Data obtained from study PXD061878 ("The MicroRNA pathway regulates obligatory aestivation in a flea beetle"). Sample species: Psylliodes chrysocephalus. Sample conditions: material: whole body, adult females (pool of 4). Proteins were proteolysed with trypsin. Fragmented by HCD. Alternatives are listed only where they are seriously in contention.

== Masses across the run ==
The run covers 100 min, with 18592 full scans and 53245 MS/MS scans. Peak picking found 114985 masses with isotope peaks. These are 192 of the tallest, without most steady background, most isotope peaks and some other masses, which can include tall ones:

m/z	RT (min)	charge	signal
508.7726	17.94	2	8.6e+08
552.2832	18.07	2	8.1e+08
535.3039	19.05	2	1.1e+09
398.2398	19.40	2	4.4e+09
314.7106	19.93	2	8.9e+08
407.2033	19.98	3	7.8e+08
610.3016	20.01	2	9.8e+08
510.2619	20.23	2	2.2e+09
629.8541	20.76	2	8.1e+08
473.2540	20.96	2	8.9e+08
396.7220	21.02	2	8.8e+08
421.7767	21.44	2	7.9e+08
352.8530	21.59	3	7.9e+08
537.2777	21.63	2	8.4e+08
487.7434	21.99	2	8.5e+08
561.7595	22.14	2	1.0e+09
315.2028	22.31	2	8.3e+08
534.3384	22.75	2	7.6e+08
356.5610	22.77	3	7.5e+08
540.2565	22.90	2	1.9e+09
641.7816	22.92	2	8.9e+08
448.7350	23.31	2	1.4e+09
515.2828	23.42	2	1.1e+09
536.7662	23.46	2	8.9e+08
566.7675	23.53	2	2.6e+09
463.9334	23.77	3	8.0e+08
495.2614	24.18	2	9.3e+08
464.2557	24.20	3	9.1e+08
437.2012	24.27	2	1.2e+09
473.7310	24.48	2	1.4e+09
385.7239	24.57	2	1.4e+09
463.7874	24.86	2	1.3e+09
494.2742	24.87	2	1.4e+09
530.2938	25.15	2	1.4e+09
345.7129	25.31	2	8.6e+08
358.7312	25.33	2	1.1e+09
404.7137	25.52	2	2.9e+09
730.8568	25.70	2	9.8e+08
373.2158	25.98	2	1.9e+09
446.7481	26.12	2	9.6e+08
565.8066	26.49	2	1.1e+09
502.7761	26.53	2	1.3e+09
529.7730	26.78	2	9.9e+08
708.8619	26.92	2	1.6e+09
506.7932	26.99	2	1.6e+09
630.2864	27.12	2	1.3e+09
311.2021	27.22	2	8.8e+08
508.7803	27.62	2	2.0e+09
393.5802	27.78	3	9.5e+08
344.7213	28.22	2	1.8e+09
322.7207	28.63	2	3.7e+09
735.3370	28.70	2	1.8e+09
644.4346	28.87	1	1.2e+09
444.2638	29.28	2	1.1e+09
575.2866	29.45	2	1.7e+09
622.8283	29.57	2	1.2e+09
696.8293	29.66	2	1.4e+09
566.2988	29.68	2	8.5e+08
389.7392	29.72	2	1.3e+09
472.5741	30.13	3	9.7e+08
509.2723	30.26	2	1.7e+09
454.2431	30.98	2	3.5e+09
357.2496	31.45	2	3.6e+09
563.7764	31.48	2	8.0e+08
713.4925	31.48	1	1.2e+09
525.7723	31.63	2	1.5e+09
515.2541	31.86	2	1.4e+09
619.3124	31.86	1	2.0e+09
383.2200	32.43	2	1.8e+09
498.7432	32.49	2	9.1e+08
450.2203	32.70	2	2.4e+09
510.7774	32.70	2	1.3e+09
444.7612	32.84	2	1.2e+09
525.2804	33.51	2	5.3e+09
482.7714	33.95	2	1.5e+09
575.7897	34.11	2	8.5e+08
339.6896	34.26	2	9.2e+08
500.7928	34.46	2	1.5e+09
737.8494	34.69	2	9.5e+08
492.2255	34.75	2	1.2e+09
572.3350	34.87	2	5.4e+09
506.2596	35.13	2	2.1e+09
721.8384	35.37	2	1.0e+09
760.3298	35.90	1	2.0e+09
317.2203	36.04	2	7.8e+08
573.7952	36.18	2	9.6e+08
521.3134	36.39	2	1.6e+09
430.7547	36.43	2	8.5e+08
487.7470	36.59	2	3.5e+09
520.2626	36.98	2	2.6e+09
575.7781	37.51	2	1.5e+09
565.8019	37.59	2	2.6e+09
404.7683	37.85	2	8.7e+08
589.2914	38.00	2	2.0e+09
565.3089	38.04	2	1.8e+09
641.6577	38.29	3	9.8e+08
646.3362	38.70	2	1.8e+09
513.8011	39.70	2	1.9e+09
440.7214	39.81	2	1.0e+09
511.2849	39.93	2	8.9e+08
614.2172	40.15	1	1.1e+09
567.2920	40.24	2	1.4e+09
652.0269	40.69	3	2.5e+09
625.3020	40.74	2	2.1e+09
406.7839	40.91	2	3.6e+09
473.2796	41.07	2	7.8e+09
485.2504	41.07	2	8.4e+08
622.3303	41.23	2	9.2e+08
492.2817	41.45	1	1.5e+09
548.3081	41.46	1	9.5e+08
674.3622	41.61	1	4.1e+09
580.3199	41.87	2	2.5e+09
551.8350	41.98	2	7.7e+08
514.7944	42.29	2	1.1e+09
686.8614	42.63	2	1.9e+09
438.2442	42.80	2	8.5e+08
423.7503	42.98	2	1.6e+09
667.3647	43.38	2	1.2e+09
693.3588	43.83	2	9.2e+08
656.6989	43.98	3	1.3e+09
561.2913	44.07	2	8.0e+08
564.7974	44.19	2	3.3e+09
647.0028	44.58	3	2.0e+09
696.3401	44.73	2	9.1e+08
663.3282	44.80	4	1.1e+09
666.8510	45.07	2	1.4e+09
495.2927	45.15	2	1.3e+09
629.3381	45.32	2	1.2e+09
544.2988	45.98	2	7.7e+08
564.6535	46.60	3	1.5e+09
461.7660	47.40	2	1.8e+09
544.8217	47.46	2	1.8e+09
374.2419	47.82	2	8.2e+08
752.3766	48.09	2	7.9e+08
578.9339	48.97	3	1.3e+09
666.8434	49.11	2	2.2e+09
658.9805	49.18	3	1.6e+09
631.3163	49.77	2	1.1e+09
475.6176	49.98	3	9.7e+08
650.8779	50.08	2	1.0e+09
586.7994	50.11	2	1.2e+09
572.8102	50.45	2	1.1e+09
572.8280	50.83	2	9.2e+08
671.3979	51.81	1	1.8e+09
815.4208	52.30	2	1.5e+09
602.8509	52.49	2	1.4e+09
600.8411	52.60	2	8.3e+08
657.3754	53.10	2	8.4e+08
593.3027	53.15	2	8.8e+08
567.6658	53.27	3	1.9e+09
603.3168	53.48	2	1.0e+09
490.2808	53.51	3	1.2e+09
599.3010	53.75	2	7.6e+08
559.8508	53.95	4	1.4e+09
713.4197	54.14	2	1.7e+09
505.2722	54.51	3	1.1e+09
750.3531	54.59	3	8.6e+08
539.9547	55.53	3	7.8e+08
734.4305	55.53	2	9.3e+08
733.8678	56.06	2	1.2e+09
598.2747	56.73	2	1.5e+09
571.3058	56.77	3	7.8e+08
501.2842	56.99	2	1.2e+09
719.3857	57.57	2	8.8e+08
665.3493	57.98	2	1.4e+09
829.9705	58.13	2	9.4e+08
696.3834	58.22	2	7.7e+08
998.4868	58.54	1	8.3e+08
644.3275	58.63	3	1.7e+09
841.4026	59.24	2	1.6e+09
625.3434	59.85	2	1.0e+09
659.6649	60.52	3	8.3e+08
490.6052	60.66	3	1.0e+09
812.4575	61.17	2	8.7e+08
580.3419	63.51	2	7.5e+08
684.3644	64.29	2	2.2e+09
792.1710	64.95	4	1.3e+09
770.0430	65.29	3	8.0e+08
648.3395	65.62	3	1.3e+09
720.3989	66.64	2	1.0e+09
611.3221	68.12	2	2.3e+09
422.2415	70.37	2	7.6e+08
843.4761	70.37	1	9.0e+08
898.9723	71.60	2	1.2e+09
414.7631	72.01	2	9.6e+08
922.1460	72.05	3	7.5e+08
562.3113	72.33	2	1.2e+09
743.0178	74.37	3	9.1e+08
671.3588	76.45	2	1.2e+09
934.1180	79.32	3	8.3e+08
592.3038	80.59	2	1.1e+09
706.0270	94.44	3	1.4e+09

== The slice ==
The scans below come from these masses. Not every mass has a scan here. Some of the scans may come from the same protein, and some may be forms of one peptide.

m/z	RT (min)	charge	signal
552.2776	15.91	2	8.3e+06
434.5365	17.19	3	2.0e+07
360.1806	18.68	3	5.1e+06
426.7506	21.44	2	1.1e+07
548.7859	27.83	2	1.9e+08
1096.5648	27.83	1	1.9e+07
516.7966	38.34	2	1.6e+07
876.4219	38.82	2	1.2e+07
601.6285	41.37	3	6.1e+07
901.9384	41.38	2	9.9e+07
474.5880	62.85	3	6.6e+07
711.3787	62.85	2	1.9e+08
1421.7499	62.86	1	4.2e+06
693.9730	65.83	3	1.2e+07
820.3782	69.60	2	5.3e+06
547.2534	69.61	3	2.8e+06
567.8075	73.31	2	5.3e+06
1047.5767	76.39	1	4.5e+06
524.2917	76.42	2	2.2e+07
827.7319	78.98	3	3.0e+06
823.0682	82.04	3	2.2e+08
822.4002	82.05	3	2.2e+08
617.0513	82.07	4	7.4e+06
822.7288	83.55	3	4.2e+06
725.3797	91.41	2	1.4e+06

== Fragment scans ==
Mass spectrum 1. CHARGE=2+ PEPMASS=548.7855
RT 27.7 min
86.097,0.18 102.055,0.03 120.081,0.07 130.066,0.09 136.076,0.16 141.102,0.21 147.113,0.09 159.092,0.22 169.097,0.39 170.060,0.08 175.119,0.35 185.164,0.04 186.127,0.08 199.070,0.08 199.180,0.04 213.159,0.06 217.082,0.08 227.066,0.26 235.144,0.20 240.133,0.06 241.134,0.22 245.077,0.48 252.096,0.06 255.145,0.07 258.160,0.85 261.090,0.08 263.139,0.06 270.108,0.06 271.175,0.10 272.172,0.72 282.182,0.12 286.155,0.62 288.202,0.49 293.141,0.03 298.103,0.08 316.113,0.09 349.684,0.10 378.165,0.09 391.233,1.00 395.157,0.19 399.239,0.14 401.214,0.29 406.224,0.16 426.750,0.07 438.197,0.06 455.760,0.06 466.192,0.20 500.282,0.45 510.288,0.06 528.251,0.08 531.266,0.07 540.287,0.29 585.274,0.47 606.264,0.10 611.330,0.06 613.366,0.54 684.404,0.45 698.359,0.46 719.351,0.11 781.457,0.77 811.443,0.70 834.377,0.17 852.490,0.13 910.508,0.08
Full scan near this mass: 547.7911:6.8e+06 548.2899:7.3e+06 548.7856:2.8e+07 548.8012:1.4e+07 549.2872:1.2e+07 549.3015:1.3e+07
Shortlist:
* EDAPALVEPR | confident, 99%
From: Uncharacterized protein (PSYICH_LOCUS665, A0A9P0CKB1)
Fragment ions: 86.097 = Imm-L/I, 102.055 = a1, 141.102 = AP-CO internal, 169.097 = AP internal, 175.119 = y1, 185.164 = LV-CO internal, 213.159 = LV internal, 217.082 = a2, 227.066 = b2-H2O, 240.133 = APA internal, 245.077 = b2, 255.145 = y2-NH3, 272.172 = y2, 282.182 = PAL internal, 298.103 = b3-H2O, 316.113 = b3, 391.233 = y7(2+), 395.157 = b4-H2O, 401.214 = y3, 426.750 = y8(2+), 466.192 = b5-H2O, 500.282 = y4, 510.288 = PALVE internal, 613.366 = y5, 684.404 = y6, 781.457 = y7, 852.490 = y8

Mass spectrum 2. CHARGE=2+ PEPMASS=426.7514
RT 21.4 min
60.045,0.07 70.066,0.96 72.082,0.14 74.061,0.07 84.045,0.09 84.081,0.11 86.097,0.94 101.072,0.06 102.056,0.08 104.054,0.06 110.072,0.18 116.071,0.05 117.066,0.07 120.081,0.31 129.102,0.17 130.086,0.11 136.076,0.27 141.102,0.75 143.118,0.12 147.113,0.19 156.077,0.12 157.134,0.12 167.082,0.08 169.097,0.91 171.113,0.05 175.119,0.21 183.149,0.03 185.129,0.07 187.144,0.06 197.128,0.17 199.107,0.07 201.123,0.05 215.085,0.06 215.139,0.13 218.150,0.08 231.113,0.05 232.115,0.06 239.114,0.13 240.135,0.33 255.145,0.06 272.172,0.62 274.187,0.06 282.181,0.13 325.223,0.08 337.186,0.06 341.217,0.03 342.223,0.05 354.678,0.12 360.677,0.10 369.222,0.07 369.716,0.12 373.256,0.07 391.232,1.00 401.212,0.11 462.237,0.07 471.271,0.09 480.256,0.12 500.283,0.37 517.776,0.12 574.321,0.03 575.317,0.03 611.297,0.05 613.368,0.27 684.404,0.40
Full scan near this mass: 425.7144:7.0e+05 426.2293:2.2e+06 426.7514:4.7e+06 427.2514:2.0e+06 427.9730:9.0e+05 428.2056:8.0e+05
Compared with scan 1, the neutral mass is about 244.07 Da lighter. Recurring here: that scan's y1, y2, y3, y4, y5, y6 and y7(2+).
Shortlist:
* APALVEPR | confident, 99%
From: Uncharacterized protein (PSYICH_LOCUS665, A0A9P0CKB1)
Fragment ions: 70.066 = Imm-P, 72.082 = Imm-V, 84.045 = Imm-E-H2O, 86.097 = Imm-L/I, 102.056 = Imm-E, 141.102 = a2, 157.134 = AL-CO internal, 169.097 = b2, 175.119 = y1, 185.129 = AL internal, 240.135 = b3, 255.145 = y2-NH3, 272.172 = y2, 282.181 = PAL internal, 391.232 = y7(2+), 401.212 = y3, 500.283 = y4, 613.368 = y5, 684.404 = y6

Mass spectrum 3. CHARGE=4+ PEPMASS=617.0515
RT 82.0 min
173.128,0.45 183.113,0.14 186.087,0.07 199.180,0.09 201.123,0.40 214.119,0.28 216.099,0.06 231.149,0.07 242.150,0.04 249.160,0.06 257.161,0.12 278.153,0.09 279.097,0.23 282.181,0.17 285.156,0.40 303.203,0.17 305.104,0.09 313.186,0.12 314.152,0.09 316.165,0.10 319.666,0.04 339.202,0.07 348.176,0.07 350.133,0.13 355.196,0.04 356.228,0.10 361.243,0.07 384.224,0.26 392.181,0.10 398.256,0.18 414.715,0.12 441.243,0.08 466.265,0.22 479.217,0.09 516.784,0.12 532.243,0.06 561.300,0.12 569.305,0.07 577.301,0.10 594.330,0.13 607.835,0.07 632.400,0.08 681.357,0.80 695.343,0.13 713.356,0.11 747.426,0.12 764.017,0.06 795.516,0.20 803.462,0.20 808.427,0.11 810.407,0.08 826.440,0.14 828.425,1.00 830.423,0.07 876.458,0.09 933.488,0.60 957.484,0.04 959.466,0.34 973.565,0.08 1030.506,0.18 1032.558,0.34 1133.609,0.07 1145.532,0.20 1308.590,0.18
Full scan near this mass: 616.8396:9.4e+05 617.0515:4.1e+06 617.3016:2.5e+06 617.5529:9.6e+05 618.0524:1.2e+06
Shortlist:
* AAAAVGQSGLMSLYDAMFSQYGVK | confident, 99%
From: Uncharacterized protein (PSYICH_LOCUS665, A0A9P0CKB1)
Fragment ions: 173.128 = SL-CO internal, 183.113 = SL-H2O internal, 186.087 = GQ internal, 201.123 = SL internal, 214.119 = b3, 216.099 = QS internal, 242.150 = AAV internal, 257.161 = a4, 279.097 = YD internal, 285.156 = b4, 303.203 = y3, 313.186 = AAAV internal, 350.133 = YDA internal, 356.228 = a5, 384.224 = b5, 392.181 = LYD internal, 414.715 = y7(2+), 441.243 = b6, 466.265 = y4, 479.217 = SLYD internal, 569.305 = b7, 577.301 = y5-NH3, 594.330 = y5, 681.357 = y6, 695.343 = b9-H2O, 713.356 = b9, 808.427 = b10-H2O, 810.407 = y7-H2O, 826.440 = b10, 828.425 = y7, 957.484 = b11, 959.466 = y8, 1030.506 = y9, 1145.532 = y10, 1308.590 = y11

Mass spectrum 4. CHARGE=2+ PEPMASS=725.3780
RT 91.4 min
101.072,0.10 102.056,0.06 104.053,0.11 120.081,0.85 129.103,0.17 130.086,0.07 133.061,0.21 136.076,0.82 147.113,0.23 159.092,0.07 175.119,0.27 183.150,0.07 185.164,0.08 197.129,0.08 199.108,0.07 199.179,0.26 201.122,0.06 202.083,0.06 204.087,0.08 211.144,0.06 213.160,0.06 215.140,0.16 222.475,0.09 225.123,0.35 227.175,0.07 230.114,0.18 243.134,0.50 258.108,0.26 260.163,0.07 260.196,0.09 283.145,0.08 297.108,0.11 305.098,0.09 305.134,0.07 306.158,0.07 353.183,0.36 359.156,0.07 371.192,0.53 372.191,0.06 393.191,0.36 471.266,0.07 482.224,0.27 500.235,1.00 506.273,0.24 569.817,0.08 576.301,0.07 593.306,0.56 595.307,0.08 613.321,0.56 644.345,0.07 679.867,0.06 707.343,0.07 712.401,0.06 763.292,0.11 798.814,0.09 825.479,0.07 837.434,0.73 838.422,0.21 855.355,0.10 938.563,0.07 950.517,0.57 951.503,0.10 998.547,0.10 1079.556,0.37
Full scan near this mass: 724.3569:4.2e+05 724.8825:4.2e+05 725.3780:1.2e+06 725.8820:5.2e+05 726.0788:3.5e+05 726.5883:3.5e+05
Shortlist:
* (+27.99)-LTQELLMSLSMR | leaning, 80%
* LT(+27.99)QELLMSLSMR | doubtful, 10%
Positional isomers that this scan does not fully resolve.
From: Uncharacterized protein (PSYICH_LOCUS665, A0A9P0CKB1)
Fragment ions, assuming the first: 101.072 = Imm-Q, 102.056 = Imm-E, 104.053 = Imm-M, 175.119 = y1, 199.179 = LL-CO internal, 201.122 = SL internal, 215.140 = a2, 225.123 = b2-H2O, 227.175 = LL internal, 230.114 = TQ internal, 243.134 = b2, 258.108 = QE internal, 306.158 = y2, 353.183 = b3-H2O, 359.156 = TQE internal, 371.192 = b3, 393.191 = y3, 482.224 = b4-H2O, 500.235 = b4, 506.273 = y4, 593.306 = y5, 595.307 = b5-H2O, 613.321 = b5, 837.434 = y7, 950.517 = y8, 1079.556 = y9

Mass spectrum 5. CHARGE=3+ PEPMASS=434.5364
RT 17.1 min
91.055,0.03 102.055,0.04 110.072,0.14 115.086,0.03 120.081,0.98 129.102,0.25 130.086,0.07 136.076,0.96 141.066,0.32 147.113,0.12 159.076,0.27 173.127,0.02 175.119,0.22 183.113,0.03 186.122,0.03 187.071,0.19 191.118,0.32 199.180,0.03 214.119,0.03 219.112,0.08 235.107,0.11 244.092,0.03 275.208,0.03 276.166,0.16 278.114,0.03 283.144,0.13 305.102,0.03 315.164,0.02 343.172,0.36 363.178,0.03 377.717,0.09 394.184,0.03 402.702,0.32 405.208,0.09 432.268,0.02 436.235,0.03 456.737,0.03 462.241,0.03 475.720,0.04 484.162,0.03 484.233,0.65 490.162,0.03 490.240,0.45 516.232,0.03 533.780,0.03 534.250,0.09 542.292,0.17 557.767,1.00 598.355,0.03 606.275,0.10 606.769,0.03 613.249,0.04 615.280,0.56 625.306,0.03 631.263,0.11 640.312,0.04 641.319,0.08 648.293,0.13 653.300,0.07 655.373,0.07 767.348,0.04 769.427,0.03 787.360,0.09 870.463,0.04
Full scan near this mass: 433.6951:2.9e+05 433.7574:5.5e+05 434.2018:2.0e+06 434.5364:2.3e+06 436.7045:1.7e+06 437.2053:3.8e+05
Shortlist:
* ADFYNEETRR with an M+1 precursor | confident, 99%
From: Uncharacterized protein (PSYICH_LOCUS665, A0A9P0CKB1)
Fragment ions: 102.055 = Imm-E, 120.081 = Imm-F, 136.076 = Imm-Y, 159.076 = a2, 175.119 = y1, 187.071 = b2, 244.092 = NE internal, 278.114 = YN internal, 394.184 = y6-NH3(2+), 402.702 = y6(2+), 432.268 = y3, 475.720 = y7-NH3(2+), 484.233 = y7(2+), 557.767 = y8(2+), 606.275 = y9-H2O(2+), 606.769 = y9-NH3(2+), 615.280 = y9(2+)

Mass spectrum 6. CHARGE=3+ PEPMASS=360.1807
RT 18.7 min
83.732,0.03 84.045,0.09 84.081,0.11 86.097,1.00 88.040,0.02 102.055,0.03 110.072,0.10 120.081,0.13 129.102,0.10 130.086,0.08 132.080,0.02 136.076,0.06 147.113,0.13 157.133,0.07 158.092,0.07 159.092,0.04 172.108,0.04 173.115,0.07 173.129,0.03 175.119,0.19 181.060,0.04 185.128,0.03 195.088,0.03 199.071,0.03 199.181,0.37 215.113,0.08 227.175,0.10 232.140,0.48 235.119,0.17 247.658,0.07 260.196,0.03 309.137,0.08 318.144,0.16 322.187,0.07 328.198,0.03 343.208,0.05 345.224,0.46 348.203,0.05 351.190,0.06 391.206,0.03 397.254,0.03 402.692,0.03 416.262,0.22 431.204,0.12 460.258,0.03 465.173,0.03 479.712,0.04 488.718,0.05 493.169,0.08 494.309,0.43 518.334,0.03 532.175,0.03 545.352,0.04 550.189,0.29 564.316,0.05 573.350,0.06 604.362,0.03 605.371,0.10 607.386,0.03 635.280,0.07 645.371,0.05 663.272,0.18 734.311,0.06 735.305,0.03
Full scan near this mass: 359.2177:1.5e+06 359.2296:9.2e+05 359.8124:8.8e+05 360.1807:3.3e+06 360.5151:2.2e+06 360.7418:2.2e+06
Shortlist:
* ED(-18.01)EHGLALGR | leaning, 65%
* EDE(-18.01)HGLALGR | doubtful, 10%
* E(-18.01)DEHGLALGR | doubtful, 10%
Positional isomers that this scan does not fully resolve.
From: Uncharacterized protein (PSYICH_LOCUS665, A0A9P0CKB1)
Fragment ions, assuming the first: 84.045 = Imm-E-H2O, 86.097 = Imm-L/I, 102.055 = a1, 110.072 = Imm-H, 157.133 = LA-CO internal, 158.092 = y1-NH3, 173.115 = y3(2+), 175.119 = y1, 185.128 = LA internal, 195.088 = HG internal, 199.071 = a2, 215.113 = y2-NH3, 232.140 = y2, 328.198 = y3-NH3, 345.224 = y3, 416.262 = y4, 465.173 = a4, 493.169 = b4, 532.175 = b5-H2O, 550.189 = b5, 635.280 = a6, 663.272 = b6, 734.311 = b7

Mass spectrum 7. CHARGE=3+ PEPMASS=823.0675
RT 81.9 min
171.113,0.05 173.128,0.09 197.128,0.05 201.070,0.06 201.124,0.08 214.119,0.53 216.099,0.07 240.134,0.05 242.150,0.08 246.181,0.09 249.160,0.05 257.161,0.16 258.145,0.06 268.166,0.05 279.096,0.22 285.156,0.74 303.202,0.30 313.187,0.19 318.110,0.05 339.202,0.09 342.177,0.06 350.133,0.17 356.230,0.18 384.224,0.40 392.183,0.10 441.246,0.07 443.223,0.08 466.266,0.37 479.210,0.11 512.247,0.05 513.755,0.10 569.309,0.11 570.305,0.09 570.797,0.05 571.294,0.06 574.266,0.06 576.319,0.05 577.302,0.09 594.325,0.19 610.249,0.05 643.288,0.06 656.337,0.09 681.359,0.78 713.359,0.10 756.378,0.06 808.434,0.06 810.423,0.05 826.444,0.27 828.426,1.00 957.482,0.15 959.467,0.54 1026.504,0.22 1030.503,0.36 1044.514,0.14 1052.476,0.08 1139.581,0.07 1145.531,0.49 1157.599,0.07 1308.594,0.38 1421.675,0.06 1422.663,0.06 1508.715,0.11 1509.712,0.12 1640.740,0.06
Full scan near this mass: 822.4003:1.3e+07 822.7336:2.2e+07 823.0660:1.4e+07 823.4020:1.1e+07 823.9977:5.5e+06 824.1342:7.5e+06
Shortlist:
* AAAAVGQSGLMSLYDAMFSQYGVK with an M+2 precursor | confident, 99%
From: Uncharacterized protein (PSYICH_LOCUS665, A0A9P0CKB1)
Fragment ions: 171.113 = AV internal, 173.128 = SL-CO internal, 201.124 = SL internal, 214.119 = b3, 216.099 = QS internal, 240.134 = SGL-H2O internal, 242.150 = AAV internal, 246.181 = y2, 257.161 = a4, 258.145 = SGL internal, 279.096 = YD internal, 285.156 = b4, 303.202 = y3, 313.187 = AAAV internal, 318.110 = DAM internal, 350.133 = YDA internal, 356.230 = a5, 384.224 = b5, 392.183 = LYD internal, 441.246 = b6, 466.266 = y4, 569.309 = b7, 577.302 = y5-NH3, 594.325 = y5, 656.337 = b8, 681.359 = y6, 713.359 = b9, 808.434 = b10-H2O, 826.444 = b10, 828.426 = y7, 957.482 = b11, 959.467 = y8, 1026.504 = b12-H2O, 1030.503 = y9, 1044.514 = b12, 1139.581 = b13-H2O, 1145.531 = y10, 1157.599 = b13, 1308.594 = y11, 1421.675 = y12, 1508.715 = y13, 1509.712 = y13 13C

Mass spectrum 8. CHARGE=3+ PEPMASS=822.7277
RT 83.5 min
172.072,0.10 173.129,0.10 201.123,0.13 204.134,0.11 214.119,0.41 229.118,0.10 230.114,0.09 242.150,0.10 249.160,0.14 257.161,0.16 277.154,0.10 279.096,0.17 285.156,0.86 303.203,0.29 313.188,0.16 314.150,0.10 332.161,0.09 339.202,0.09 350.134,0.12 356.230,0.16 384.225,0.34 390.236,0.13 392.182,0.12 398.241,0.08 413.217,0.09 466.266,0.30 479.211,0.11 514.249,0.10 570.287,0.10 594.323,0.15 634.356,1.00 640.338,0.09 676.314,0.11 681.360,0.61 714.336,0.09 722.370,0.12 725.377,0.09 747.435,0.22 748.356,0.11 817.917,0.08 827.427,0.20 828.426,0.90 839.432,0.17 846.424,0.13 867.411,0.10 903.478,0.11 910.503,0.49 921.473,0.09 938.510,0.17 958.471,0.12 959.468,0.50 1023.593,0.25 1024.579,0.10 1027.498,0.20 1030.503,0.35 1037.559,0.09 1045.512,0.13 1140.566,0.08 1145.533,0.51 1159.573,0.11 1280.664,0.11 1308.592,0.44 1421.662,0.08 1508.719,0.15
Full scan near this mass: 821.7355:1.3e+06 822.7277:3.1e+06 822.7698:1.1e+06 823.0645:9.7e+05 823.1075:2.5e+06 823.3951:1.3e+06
Against scan 3, this peptide measures about 0.98 Da heavier. Shared peaks include that scan's y4, y5, y6, y7, y8, y9, y10 and y11. Moved by the same mass: that scan's b7 to 570.287, b9 to 714.336, b10 to 827.427, b11 to 958.471.
Shortlist:
* AAAAVGQ(+0.98)SGLMSLYDAMFSQYGVK | fairly confident, 95%
From: Uncharacterized protein (PSYICH_LOCUS665, A0A9P0CKB1)
Fragment ions: 173.129 = SL-CO internal, 201.123 = SL internal, 214.119 = b3, 242.150 = AAV internal, 249.160 = LY-CO internal, 257.161 = a4, 277.154 = LY internal, 279.096 = YD internal, 285.156 = b4, 303.203 = y3, 313.188 = AAAV internal, 332.161 = LMS internal, 350.134 = YDA internal, 356.230 = a5, 384.225 = b5, 392.182 = LYD internal, 466.266 = y4, 479.211 = SLYD internal, 570.287 = b7, 594.323 = y5, 681.360 = y6, 714.336 = b9, 827.427 = b10, 828.426 = y7, 958.471 = b11, 959.468 = y8, 1027.498 = b12-H2O, 1030.503 = y9, 1045.512 = b12, 1140.566 = b13-H2O, 1145.533 = y10, 1308.592 = y11, 1421.662 = y12, 1508.719 = y13

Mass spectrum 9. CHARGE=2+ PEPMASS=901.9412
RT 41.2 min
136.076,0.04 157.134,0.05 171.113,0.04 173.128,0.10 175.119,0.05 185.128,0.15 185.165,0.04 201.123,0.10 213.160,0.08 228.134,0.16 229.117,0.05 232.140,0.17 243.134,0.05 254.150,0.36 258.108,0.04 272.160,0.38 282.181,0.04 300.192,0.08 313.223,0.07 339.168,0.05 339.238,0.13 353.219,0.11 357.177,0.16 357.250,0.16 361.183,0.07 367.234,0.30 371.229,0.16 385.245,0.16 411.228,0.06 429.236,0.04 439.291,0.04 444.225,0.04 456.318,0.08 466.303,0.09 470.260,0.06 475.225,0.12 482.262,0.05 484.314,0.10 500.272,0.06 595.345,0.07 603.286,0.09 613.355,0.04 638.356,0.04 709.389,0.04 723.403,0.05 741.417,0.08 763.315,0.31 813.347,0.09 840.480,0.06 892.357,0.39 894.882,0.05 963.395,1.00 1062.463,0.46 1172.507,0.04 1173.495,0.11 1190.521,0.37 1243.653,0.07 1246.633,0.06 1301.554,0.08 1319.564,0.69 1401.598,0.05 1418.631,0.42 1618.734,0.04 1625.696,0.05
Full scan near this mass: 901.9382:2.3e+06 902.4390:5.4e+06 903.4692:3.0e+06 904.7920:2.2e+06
Shortlist:
* LASIVEQVAEC(+57.02)QNEGR | confident, 99%
From: Uncharacterized protein (PSYICH_LOCUS665, A0A9P0CKB1)
Fragment ions: 157.134 = a2, 171.113 = VA internal, 173.128 = SI-CO internal, 175.119 = y1, 185.128 = b2, 185.165 = IV-CO internal, 201.123 = SI internal, 213.160 = IV internal, 228.134 = QV internal, 229.117 = VE internal, 232.140 = y2, 254.150 = b3-H2O, 258.108 = EQ internal, 272.160 = b3, 282.181 = SIV-H2O internal, 300.192 = SIV internal, 339.168 = VEQ-H2O internal, 357.177 = VEQ internal, 357.250 = a4, 361.183 = y3, 367.234 = b4-H2O, 371.229 = ASIV internal, 385.245 = b4, 429.236 = SIVE internal, 456.318 = a5, 466.303 = b5-H2O, 470.260 = IVEQ internal, 475.225 = y4, 484.314 = b5, 595.345 = b6-H2O, 603.286 = y5, 613.355 = b6, 723.403 = b7-H2O, 741.417 = b7, 763.315 = y6, 840.480 = b8, 892.357 = y7, 963.395 = y8, 1062.463 = y9, 1172.507 = y10-H2O, 1173.495 = y10-NH3, 1190.521 = y10, 1301.554 = y11-H2O, 1319.564 = y11, 1401.598 = y12-NH3, 1418.631 = y12

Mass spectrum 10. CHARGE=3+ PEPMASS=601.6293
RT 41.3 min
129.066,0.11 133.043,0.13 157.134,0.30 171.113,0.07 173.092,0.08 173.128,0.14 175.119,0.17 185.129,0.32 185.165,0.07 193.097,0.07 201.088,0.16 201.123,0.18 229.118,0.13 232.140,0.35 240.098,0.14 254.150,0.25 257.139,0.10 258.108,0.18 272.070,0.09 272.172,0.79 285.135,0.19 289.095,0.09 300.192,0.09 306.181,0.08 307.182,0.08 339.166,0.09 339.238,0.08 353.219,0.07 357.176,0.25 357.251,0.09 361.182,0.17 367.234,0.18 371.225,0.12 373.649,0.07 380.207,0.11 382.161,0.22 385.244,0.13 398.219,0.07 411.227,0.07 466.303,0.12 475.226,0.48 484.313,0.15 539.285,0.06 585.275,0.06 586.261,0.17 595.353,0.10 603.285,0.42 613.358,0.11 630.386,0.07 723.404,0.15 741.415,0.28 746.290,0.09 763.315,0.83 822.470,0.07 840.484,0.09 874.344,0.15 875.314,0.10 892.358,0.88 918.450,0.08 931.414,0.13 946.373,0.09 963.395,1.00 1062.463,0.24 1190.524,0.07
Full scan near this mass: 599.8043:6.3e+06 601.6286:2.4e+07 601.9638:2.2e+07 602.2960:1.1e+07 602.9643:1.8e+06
Same neutral mass as scan 9, in a different charge state and at about the same time. Recurring here: scan 9's y3, y4, y5, y6, y7, y8, y9 and y10.
Shortlist:
* LASIVEQVAEC(+57.02)QNEGR | confident, 99%
From: Uncharacterized protein (PSYICH_LOCUS665, A0A9P0CKB1)
Fragment ions: 133.043 = Imm-C(cam), 157.134 = a2, 171.113 = VA internal, 173.092 = AE-CO internal, 173.128 = SI-CO internal, 175.119 = y1, 185.129 = b2, 201.088 = AE internal, 201.123 = SI internal, 229.118 = VE internal, 232.140 = y2, 240.098 = EQ-H2O internal, 254.150 = b3-H2O, 258.108 = EQ internal, 289.095 = C(+57.02)Q internal, 300.192 = SIV internal, 339.166 = VEQ-H2O internal, 357.176 = VEQ internal, 357.251 = a4, 361.182 = y3, 367.234 = b4-H2O, 373.649 = y6-NH3(2+), 382.161 = y6(2+), 385.244 = b4, 466.303 = b5-H2O, 475.226 = y4, 484.313 = b5, 585.275 = y5-H2O, 586.261 = y5-NH3, 603.285 = y5, 613.358 = b6, 723.404 = b7-H2O, 741.415 = b7, 746.290 = y6-NH3, 763.315 = y6, 822.470 = b8-H2O, 840.484 = b8, 874.344 = y7-H2O, 892.358 = y7, 946.373 = y8-NH3, 963.395 = y8, 1062.463 = y9, 1190.524 = y10

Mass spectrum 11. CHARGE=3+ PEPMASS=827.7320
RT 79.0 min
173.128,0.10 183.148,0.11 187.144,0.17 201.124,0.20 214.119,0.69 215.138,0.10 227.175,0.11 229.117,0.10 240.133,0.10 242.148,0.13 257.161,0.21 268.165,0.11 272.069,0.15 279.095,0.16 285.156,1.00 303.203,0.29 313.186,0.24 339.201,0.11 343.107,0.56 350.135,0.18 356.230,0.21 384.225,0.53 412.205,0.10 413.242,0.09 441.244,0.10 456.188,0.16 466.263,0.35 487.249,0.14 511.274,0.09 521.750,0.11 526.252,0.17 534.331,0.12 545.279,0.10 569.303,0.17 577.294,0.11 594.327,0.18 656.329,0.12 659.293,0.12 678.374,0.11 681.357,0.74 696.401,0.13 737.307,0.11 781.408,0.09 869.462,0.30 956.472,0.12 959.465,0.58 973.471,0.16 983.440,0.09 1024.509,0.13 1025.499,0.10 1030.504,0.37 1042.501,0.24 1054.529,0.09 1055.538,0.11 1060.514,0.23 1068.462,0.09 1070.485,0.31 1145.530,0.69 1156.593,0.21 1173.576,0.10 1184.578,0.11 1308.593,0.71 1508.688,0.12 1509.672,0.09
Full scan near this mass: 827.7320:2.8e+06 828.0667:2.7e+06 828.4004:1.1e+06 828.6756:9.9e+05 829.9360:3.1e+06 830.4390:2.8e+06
Compared with scan 3, the neutral mass is about 16.00 Da heavier. Recurring here: scan 3's y3, y4, y5, y6, y8, y9, y10 and y11. Moved by the same mass: that scan's b11 to 973.471.
Shortlist:
* AAAAVGQSGLM(+15.99)SLYDAMFSQYGVK | confident, 99%
From: Uncharacterized protein (PSYICH_LOCUS665, A0A9P0CKB1)
Fragment ions: 173.128 = SL-CO internal, 201.124 = SL internal, 214.119 = b3, 242.148 = AAV internal, 257.161 = a4, 285.156 = b4, 303.203 = y3, 313.186 = AAAV internal, 350.135 = YDA internal, 356.230 = a5, 384.225 = b5, 441.244 = b6, 466.263 = y4, 569.303 = b7, 577.294 = y5-NH3, 594.327 = y5, 656.329 = b8, 681.357 = y6, 959.465 = y8, 973.471 = b11, 1030.504 = y9, 1042.501 = b12-H2O, 1060.514 = b12, 1145.530 = y10, 1308.593 = y11
Looks chimeric with: GPPILAEDYLDIQGQPINPWSR [z=3] - 545.279 = y4, 869.462 = y7, 956.472 = b9, 1184.578 = b11

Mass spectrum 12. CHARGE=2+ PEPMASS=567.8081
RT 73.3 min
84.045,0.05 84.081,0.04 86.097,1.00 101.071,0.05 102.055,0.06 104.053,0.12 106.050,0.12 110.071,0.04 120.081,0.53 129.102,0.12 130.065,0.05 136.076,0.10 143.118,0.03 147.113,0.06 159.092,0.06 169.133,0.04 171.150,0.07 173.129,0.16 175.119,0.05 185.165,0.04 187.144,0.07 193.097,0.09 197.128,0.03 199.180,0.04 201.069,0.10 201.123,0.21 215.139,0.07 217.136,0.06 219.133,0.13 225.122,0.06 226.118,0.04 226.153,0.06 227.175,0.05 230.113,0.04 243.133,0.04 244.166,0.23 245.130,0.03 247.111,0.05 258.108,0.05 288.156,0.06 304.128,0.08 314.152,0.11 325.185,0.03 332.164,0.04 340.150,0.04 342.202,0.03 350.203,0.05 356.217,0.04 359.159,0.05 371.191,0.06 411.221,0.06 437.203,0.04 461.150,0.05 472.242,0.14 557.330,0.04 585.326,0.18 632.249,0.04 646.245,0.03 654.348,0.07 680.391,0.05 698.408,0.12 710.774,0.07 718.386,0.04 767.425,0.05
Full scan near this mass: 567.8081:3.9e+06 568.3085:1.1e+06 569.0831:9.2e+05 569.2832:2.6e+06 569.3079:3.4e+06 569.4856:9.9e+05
Shortlist:
* LTQELLMSLS | confident, 99%
From: Uncharacterized protein (PSYICH_LOCUS665, A0A9P0CKB1)
Fragment ions: 84.045 = Imm-E-H2O, 86.097 = Imm-L/I, 101.071 = Imm-Q, 102.055 = Imm-E, 104.053 = Imm-M, 106.050 = y1, 187.144 = a2, 197.128 = b2-H2O, 199.180 = LL-CO internal, 201.123 = y2-H2O, 215.139 = b2, 217.136 = LM-CO internal, 219.133 = y2, 225.122 = EL-H2O internal, 227.175 = LL internal, 230.113 = TQ internal, 243.133 = EL internal, 245.130 = LM internal, 258.108 = QE internal, 288.156 = y3-H2O, 314.152 = LMS-H2O internal, 325.185 = b3-H2O, 332.164 = LMS internal, 356.217 = ELL internal, 359.159 = TQE internal, 371.191 = QEL internal, 437.203 = y4, 472.242 = b4, 557.330 = a5, 585.326 = b5, 680.391 = b6-H2O, 698.408 = b6

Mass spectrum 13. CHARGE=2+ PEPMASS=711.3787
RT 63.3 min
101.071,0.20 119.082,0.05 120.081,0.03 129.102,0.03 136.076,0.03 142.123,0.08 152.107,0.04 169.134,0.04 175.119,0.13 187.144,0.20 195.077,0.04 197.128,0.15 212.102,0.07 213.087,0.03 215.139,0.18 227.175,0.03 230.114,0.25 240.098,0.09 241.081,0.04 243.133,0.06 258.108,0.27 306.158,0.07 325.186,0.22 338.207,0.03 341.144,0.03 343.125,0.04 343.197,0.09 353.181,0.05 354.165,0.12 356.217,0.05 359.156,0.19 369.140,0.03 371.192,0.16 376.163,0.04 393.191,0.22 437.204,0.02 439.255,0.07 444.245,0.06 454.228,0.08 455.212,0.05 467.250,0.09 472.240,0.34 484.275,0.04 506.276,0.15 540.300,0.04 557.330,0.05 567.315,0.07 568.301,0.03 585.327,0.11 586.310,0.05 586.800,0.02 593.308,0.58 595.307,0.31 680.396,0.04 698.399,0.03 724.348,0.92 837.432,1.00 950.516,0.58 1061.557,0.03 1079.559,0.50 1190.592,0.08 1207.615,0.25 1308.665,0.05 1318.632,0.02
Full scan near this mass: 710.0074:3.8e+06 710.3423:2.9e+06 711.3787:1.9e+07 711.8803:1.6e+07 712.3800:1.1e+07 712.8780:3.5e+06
Compared with scan 12, the neutral mass is about 287.14 Da heavier. The peaks in common include scan 12's b2, b4 and b5. Shifted by that mass: that scan's y1 to 393.191 (y3 here), y2 to 506.276 (y4 here), y4 to 724.348 (y6 here).
Shortlist:
* LTQELLMSLSMR | confident, 99%
From: Uncharacterized protein (PSYICH_LOCUS665, A0A9P0CKB1)
Fragment ions: 101.071 = Imm-Q, 175.119 = y1, 187.144 = a2, 197.128 = b2-H2O, 212.102 = TQ-H2O internal, 215.139 = b2, 227.175 = LL internal, 230.114 = TQ internal, 240.098 = QE-H2O internal, 243.133 = EL internal, 258.108 = QE internal, 306.158 = y2, 325.186 = b3-H2O, 338.207 = ELL-H2O internal, 341.144 = TQE-H2O internal, 343.197 = b3, 353.181 = QEL-H2O internal, 354.165 = y6-NH3(2+), 356.217 = ELL internal, 359.156 = TQE internal, 371.192 = QEL internal, 376.163 = y3-NH3, 393.191 = y3, 444.245 = a4, 454.228 = b4-H2O, 455.212 = b4-NH3, 467.250 = y8-NH3(2+), 472.240 = b4, 484.275 = QELL internal, 506.276 = y4, 557.330 = a5, 567.315 = b5-H2O, 568.301 = b5-NH3, 585.327 = b5, 593.308 = y5, 595.307 = y10-H2O(2+), 680.396 = b6-H2O, 724.348 = y6, 837.432 = y7, 950.516 = y8, 1061.557 = y9-H2O, 1079.559 = y9, 1190.592 = y10-NH3, 1207.615 = y10, 1308.665 = y11

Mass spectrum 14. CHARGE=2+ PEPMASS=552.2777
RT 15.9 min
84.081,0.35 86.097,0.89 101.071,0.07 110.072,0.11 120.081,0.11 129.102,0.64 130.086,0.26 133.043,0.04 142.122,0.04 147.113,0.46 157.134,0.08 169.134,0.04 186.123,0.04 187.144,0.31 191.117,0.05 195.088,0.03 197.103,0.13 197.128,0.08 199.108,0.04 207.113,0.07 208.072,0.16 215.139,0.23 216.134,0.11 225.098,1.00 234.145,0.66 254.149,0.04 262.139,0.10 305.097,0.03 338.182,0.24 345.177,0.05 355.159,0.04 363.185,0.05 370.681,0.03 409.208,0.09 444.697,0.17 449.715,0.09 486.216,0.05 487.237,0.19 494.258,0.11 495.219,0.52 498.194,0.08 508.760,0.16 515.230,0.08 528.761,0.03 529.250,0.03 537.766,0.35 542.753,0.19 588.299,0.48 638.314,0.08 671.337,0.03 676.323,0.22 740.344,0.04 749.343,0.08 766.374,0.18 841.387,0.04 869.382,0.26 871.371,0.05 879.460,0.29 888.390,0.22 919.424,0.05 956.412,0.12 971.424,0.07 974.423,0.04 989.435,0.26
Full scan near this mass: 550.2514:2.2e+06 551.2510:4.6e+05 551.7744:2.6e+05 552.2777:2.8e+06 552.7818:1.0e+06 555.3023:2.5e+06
Shortlist:
* SHIQTQFDK | confident, 99%
From: Uncharacterized protein (PSYICH_LOCUS665, A0A9P0CKB1)
Fragment ions: 84.081 = Imm-K-NH3, 86.097 = Imm-L/I, 101.071 = Imm-Q, 110.072 = Imm-H, 120.081 = Imm-F, 129.102 = y1-H2O, 130.086 = y1-NH3, 147.113 = y1, 197.103 = a2, 225.098 = b2, 262.139 = y2, 338.182 = b3, 409.208 = y3, 508.760 = y8(2+), 638.314 = y5, 749.343 = y6-NH3, 766.374 = y6, 879.460 = y7

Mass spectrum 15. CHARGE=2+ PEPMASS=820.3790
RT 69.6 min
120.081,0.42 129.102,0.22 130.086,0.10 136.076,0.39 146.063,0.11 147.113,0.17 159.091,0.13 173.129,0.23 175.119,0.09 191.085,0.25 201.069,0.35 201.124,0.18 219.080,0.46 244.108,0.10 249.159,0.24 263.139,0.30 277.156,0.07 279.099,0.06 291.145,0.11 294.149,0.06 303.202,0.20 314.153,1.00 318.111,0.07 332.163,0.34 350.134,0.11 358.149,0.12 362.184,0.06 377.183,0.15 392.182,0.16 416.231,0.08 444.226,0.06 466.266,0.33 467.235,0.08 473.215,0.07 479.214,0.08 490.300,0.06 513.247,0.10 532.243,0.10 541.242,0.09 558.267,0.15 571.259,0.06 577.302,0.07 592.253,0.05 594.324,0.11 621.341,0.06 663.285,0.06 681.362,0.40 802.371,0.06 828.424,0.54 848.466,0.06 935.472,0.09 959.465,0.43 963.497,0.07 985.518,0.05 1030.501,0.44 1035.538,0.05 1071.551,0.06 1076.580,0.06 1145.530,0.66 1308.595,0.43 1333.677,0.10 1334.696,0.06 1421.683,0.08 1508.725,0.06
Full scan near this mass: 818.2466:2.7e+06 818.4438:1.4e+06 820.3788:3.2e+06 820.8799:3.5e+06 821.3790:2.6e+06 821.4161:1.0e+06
Against scan 3, this peptide measures about 825.43 Da lighter. Recurring here: that scan's y4, y5, y6, y7, y8, y9, y10 and y11.
Shortlist:
* MSLYDAMFSQYGVK | confident, 99%
From: Uncharacterized protein (PSYICH_LOCUS665, A0A9P0CKB1)
Fragment ions: 120.081 = Imm-F, 129.102 = y1-H2O, 130.086 = y1-NH3, 136.076 = Imm-Y, 147.113 = y1, 173.129 = SL-CO internal, 191.085 = a2, 201.069 = b2-H2O, 201.124 = SL internal, 219.080 = b2, 249.159 = LY-CO internal, 277.156 = LY internal, 279.099 = YD internal, 303.202 = y3, 314.153 = b3-H2O, 318.111 = DAM internal, 332.163 = b3, 350.134 = YDA internal, 392.182 = LYD internal, 466.266 = y4, 479.214 = SLYD internal, 577.302 = y5-NH3, 594.324 = y5, 663.285 = b6-H2O, 681.362 = y6, 828.424 = y7, 959.465 = y8, 1030.501 = y9, 1145.530 = y10, 1308.595 = y11, 1421.683 = y12

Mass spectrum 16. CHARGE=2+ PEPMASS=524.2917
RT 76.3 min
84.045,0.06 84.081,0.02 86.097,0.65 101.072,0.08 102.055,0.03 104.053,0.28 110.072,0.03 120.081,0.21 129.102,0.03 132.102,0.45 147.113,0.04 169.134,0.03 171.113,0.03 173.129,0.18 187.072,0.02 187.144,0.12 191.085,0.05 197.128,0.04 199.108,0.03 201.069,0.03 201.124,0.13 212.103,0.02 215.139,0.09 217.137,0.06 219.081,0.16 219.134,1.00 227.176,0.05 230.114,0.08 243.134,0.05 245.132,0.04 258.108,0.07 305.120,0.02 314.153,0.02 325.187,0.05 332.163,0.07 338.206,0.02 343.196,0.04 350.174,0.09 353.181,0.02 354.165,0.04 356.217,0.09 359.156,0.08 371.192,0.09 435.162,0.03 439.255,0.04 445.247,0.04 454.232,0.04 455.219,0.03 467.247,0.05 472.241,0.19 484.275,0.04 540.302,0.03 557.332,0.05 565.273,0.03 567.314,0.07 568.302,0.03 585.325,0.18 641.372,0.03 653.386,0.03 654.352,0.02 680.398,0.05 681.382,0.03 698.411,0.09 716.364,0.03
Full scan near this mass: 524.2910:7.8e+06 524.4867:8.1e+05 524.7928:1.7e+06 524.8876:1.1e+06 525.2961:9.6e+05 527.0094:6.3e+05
Compared with scan 12, this peptide measures about 87.03 Da lighter. Recurring here: scan 12's b2, b4, b5 and b6. Shifted by that mass: that scan's y2 to 132.102 (y1 here), y4 to 350.174 (y3 here).
Shortlist:
* LTQELLMSL | confident, 99%
From: Uncharacterized protein (PSYICH_LOCUS665, A0A9P0CKB1)
Fragment ions: 84.045 = Imm-E-H2O, 86.097 = Imm-L/I, 101.072 = Imm-Q, 102.055 = Imm-E, 104.053 = Imm-M, 132.102 = y1, 187.144 = a2, 191.085 = MS-CO internal, 197.128 = b2-H2O, 201.069 = MS-H2O internal, 201.124 = y2-H2O, 212.103 = TQ-H2O internal, 215.139 = b2, 217.137 = LM-CO internal, 219.081 = MS internal, 219.134 = y2, 227.176 = LL internal, 230.114 = TQ internal, 243.134 = EL internal, 245.132 = LM internal, 258.108 = QE internal, 325.187 = b3-H2O, 332.163 = y3-H2O, 338.206 = ELL-H2O internal, 343.196 = b3, 350.174 = y3, 353.181 = QEL-H2O internal, 356.217 = ELL internal, 359.156 = TQE internal, 371.192 = QEL internal, 445.247 = y4-H2O, 454.232 = b4-H2O, 472.241 = b4, 484.275 = QELL internal, 557.332 = a5, 567.314 = b5-H2O, 568.302 = b5-NH3, 585.325 = b5, 680.398 = b6-H2O, 681.382 = b6-NH3, 698.411 = b6

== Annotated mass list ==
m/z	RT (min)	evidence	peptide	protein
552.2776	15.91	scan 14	SHIQTQFDK	Uncharacterized protein (A0A9P0CKB1)
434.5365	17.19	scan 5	ADFYNEETRR with an M+1 precursor	Uncharacterized protein (A0A9P0CKB1)
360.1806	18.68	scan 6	ED(-18.01)EHGLALGR (site uncertain)	Uncharacterized protein (A0A9P0CKB1)
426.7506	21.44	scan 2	APALVEPR	Uncharacterized protein (A0A9P0CKB1)
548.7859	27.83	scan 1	EDAPALVEPR	Uncharacterized protein (A0A9P0CKB1)
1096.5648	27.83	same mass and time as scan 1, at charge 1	EDAPALVEPR	Uncharacterized protein (A0A9P0CKB1)
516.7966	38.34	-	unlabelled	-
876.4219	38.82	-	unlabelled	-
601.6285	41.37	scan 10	LASIVEQVAEC(+57.02)QNEGR	Uncharacterized protein (A0A9P0CKB1)
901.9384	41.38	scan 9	LASIVEQVAEC(+57.02)QNEGR	Uncharacterized protein (A0A9P0CKB1)
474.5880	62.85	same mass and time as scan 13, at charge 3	LTQELLMSLSMR	Uncharacterized protein (A0A9P0CKB1)
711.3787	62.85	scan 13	LTQELLMSLSMR	Uncharacterized protein (A0A9P0CKB1)
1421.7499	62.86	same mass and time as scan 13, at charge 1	LTQELLMSLSMR	Uncharacterized protein (A0A9P0CKB1)
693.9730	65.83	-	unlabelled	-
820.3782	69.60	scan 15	MSLYDAMFSQYGVK	Uncharacterized protein (A0A9P0CKB1)
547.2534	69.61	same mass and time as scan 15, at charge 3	MSLYDAMFSQYGVK	Uncharacterized protein (A0A9P0CKB1)
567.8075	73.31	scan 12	LTQELLMSLS	Uncharacterized protein (A0A9P0CKB1)
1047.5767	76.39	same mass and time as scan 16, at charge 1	LTQELLMSL	Uncharacterized protein (A0A9P0CKB1)
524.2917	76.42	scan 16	LTQELLMSL	Uncharacterized protein (A0A9P0CKB1)
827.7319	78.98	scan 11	AAAAVGQSGLM(+15.99)SLYDAMFSQYGVK	Uncharacterized protein (A0A9P0CKB1)
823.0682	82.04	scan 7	AAAAVGQSGLMSLYDAMFSQYGVK with an M+2 precursor	Uncharacterized protein (A0A9P0CKB1)
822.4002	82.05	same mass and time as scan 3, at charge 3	AAAAVGQSGLMSLYDAMFSQYGVK	Uncharacterized protein (A0A9P0CKB1)
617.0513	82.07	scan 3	AAAAVGQSGLMSLYDAMFSQYGVK	Uncharacterized protein (A0A9P0CKB1)
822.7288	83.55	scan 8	AAAAVGQ(+0.98)SGLMSLYDAMFSQYGVK	Uncharacterized protein (A0A9P0CKB1)
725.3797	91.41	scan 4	(+27.99)-LTQELLMSLSMR (site uncertain)	Uncharacterized protein (A0A9P0CKB1)

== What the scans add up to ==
- Scans 1, 2, 3, 4, 5, 6, 7, 8, 9, 10, 11, 12, 13, 14, 15 and 16: 11 peptides of Uncharacterized protein (PSYICH_LOCUS665, A0A9P0CKB1). These scans cover residues 35-43, 78-103, 120-131, 142-175 and 184-193 of its 661 residues.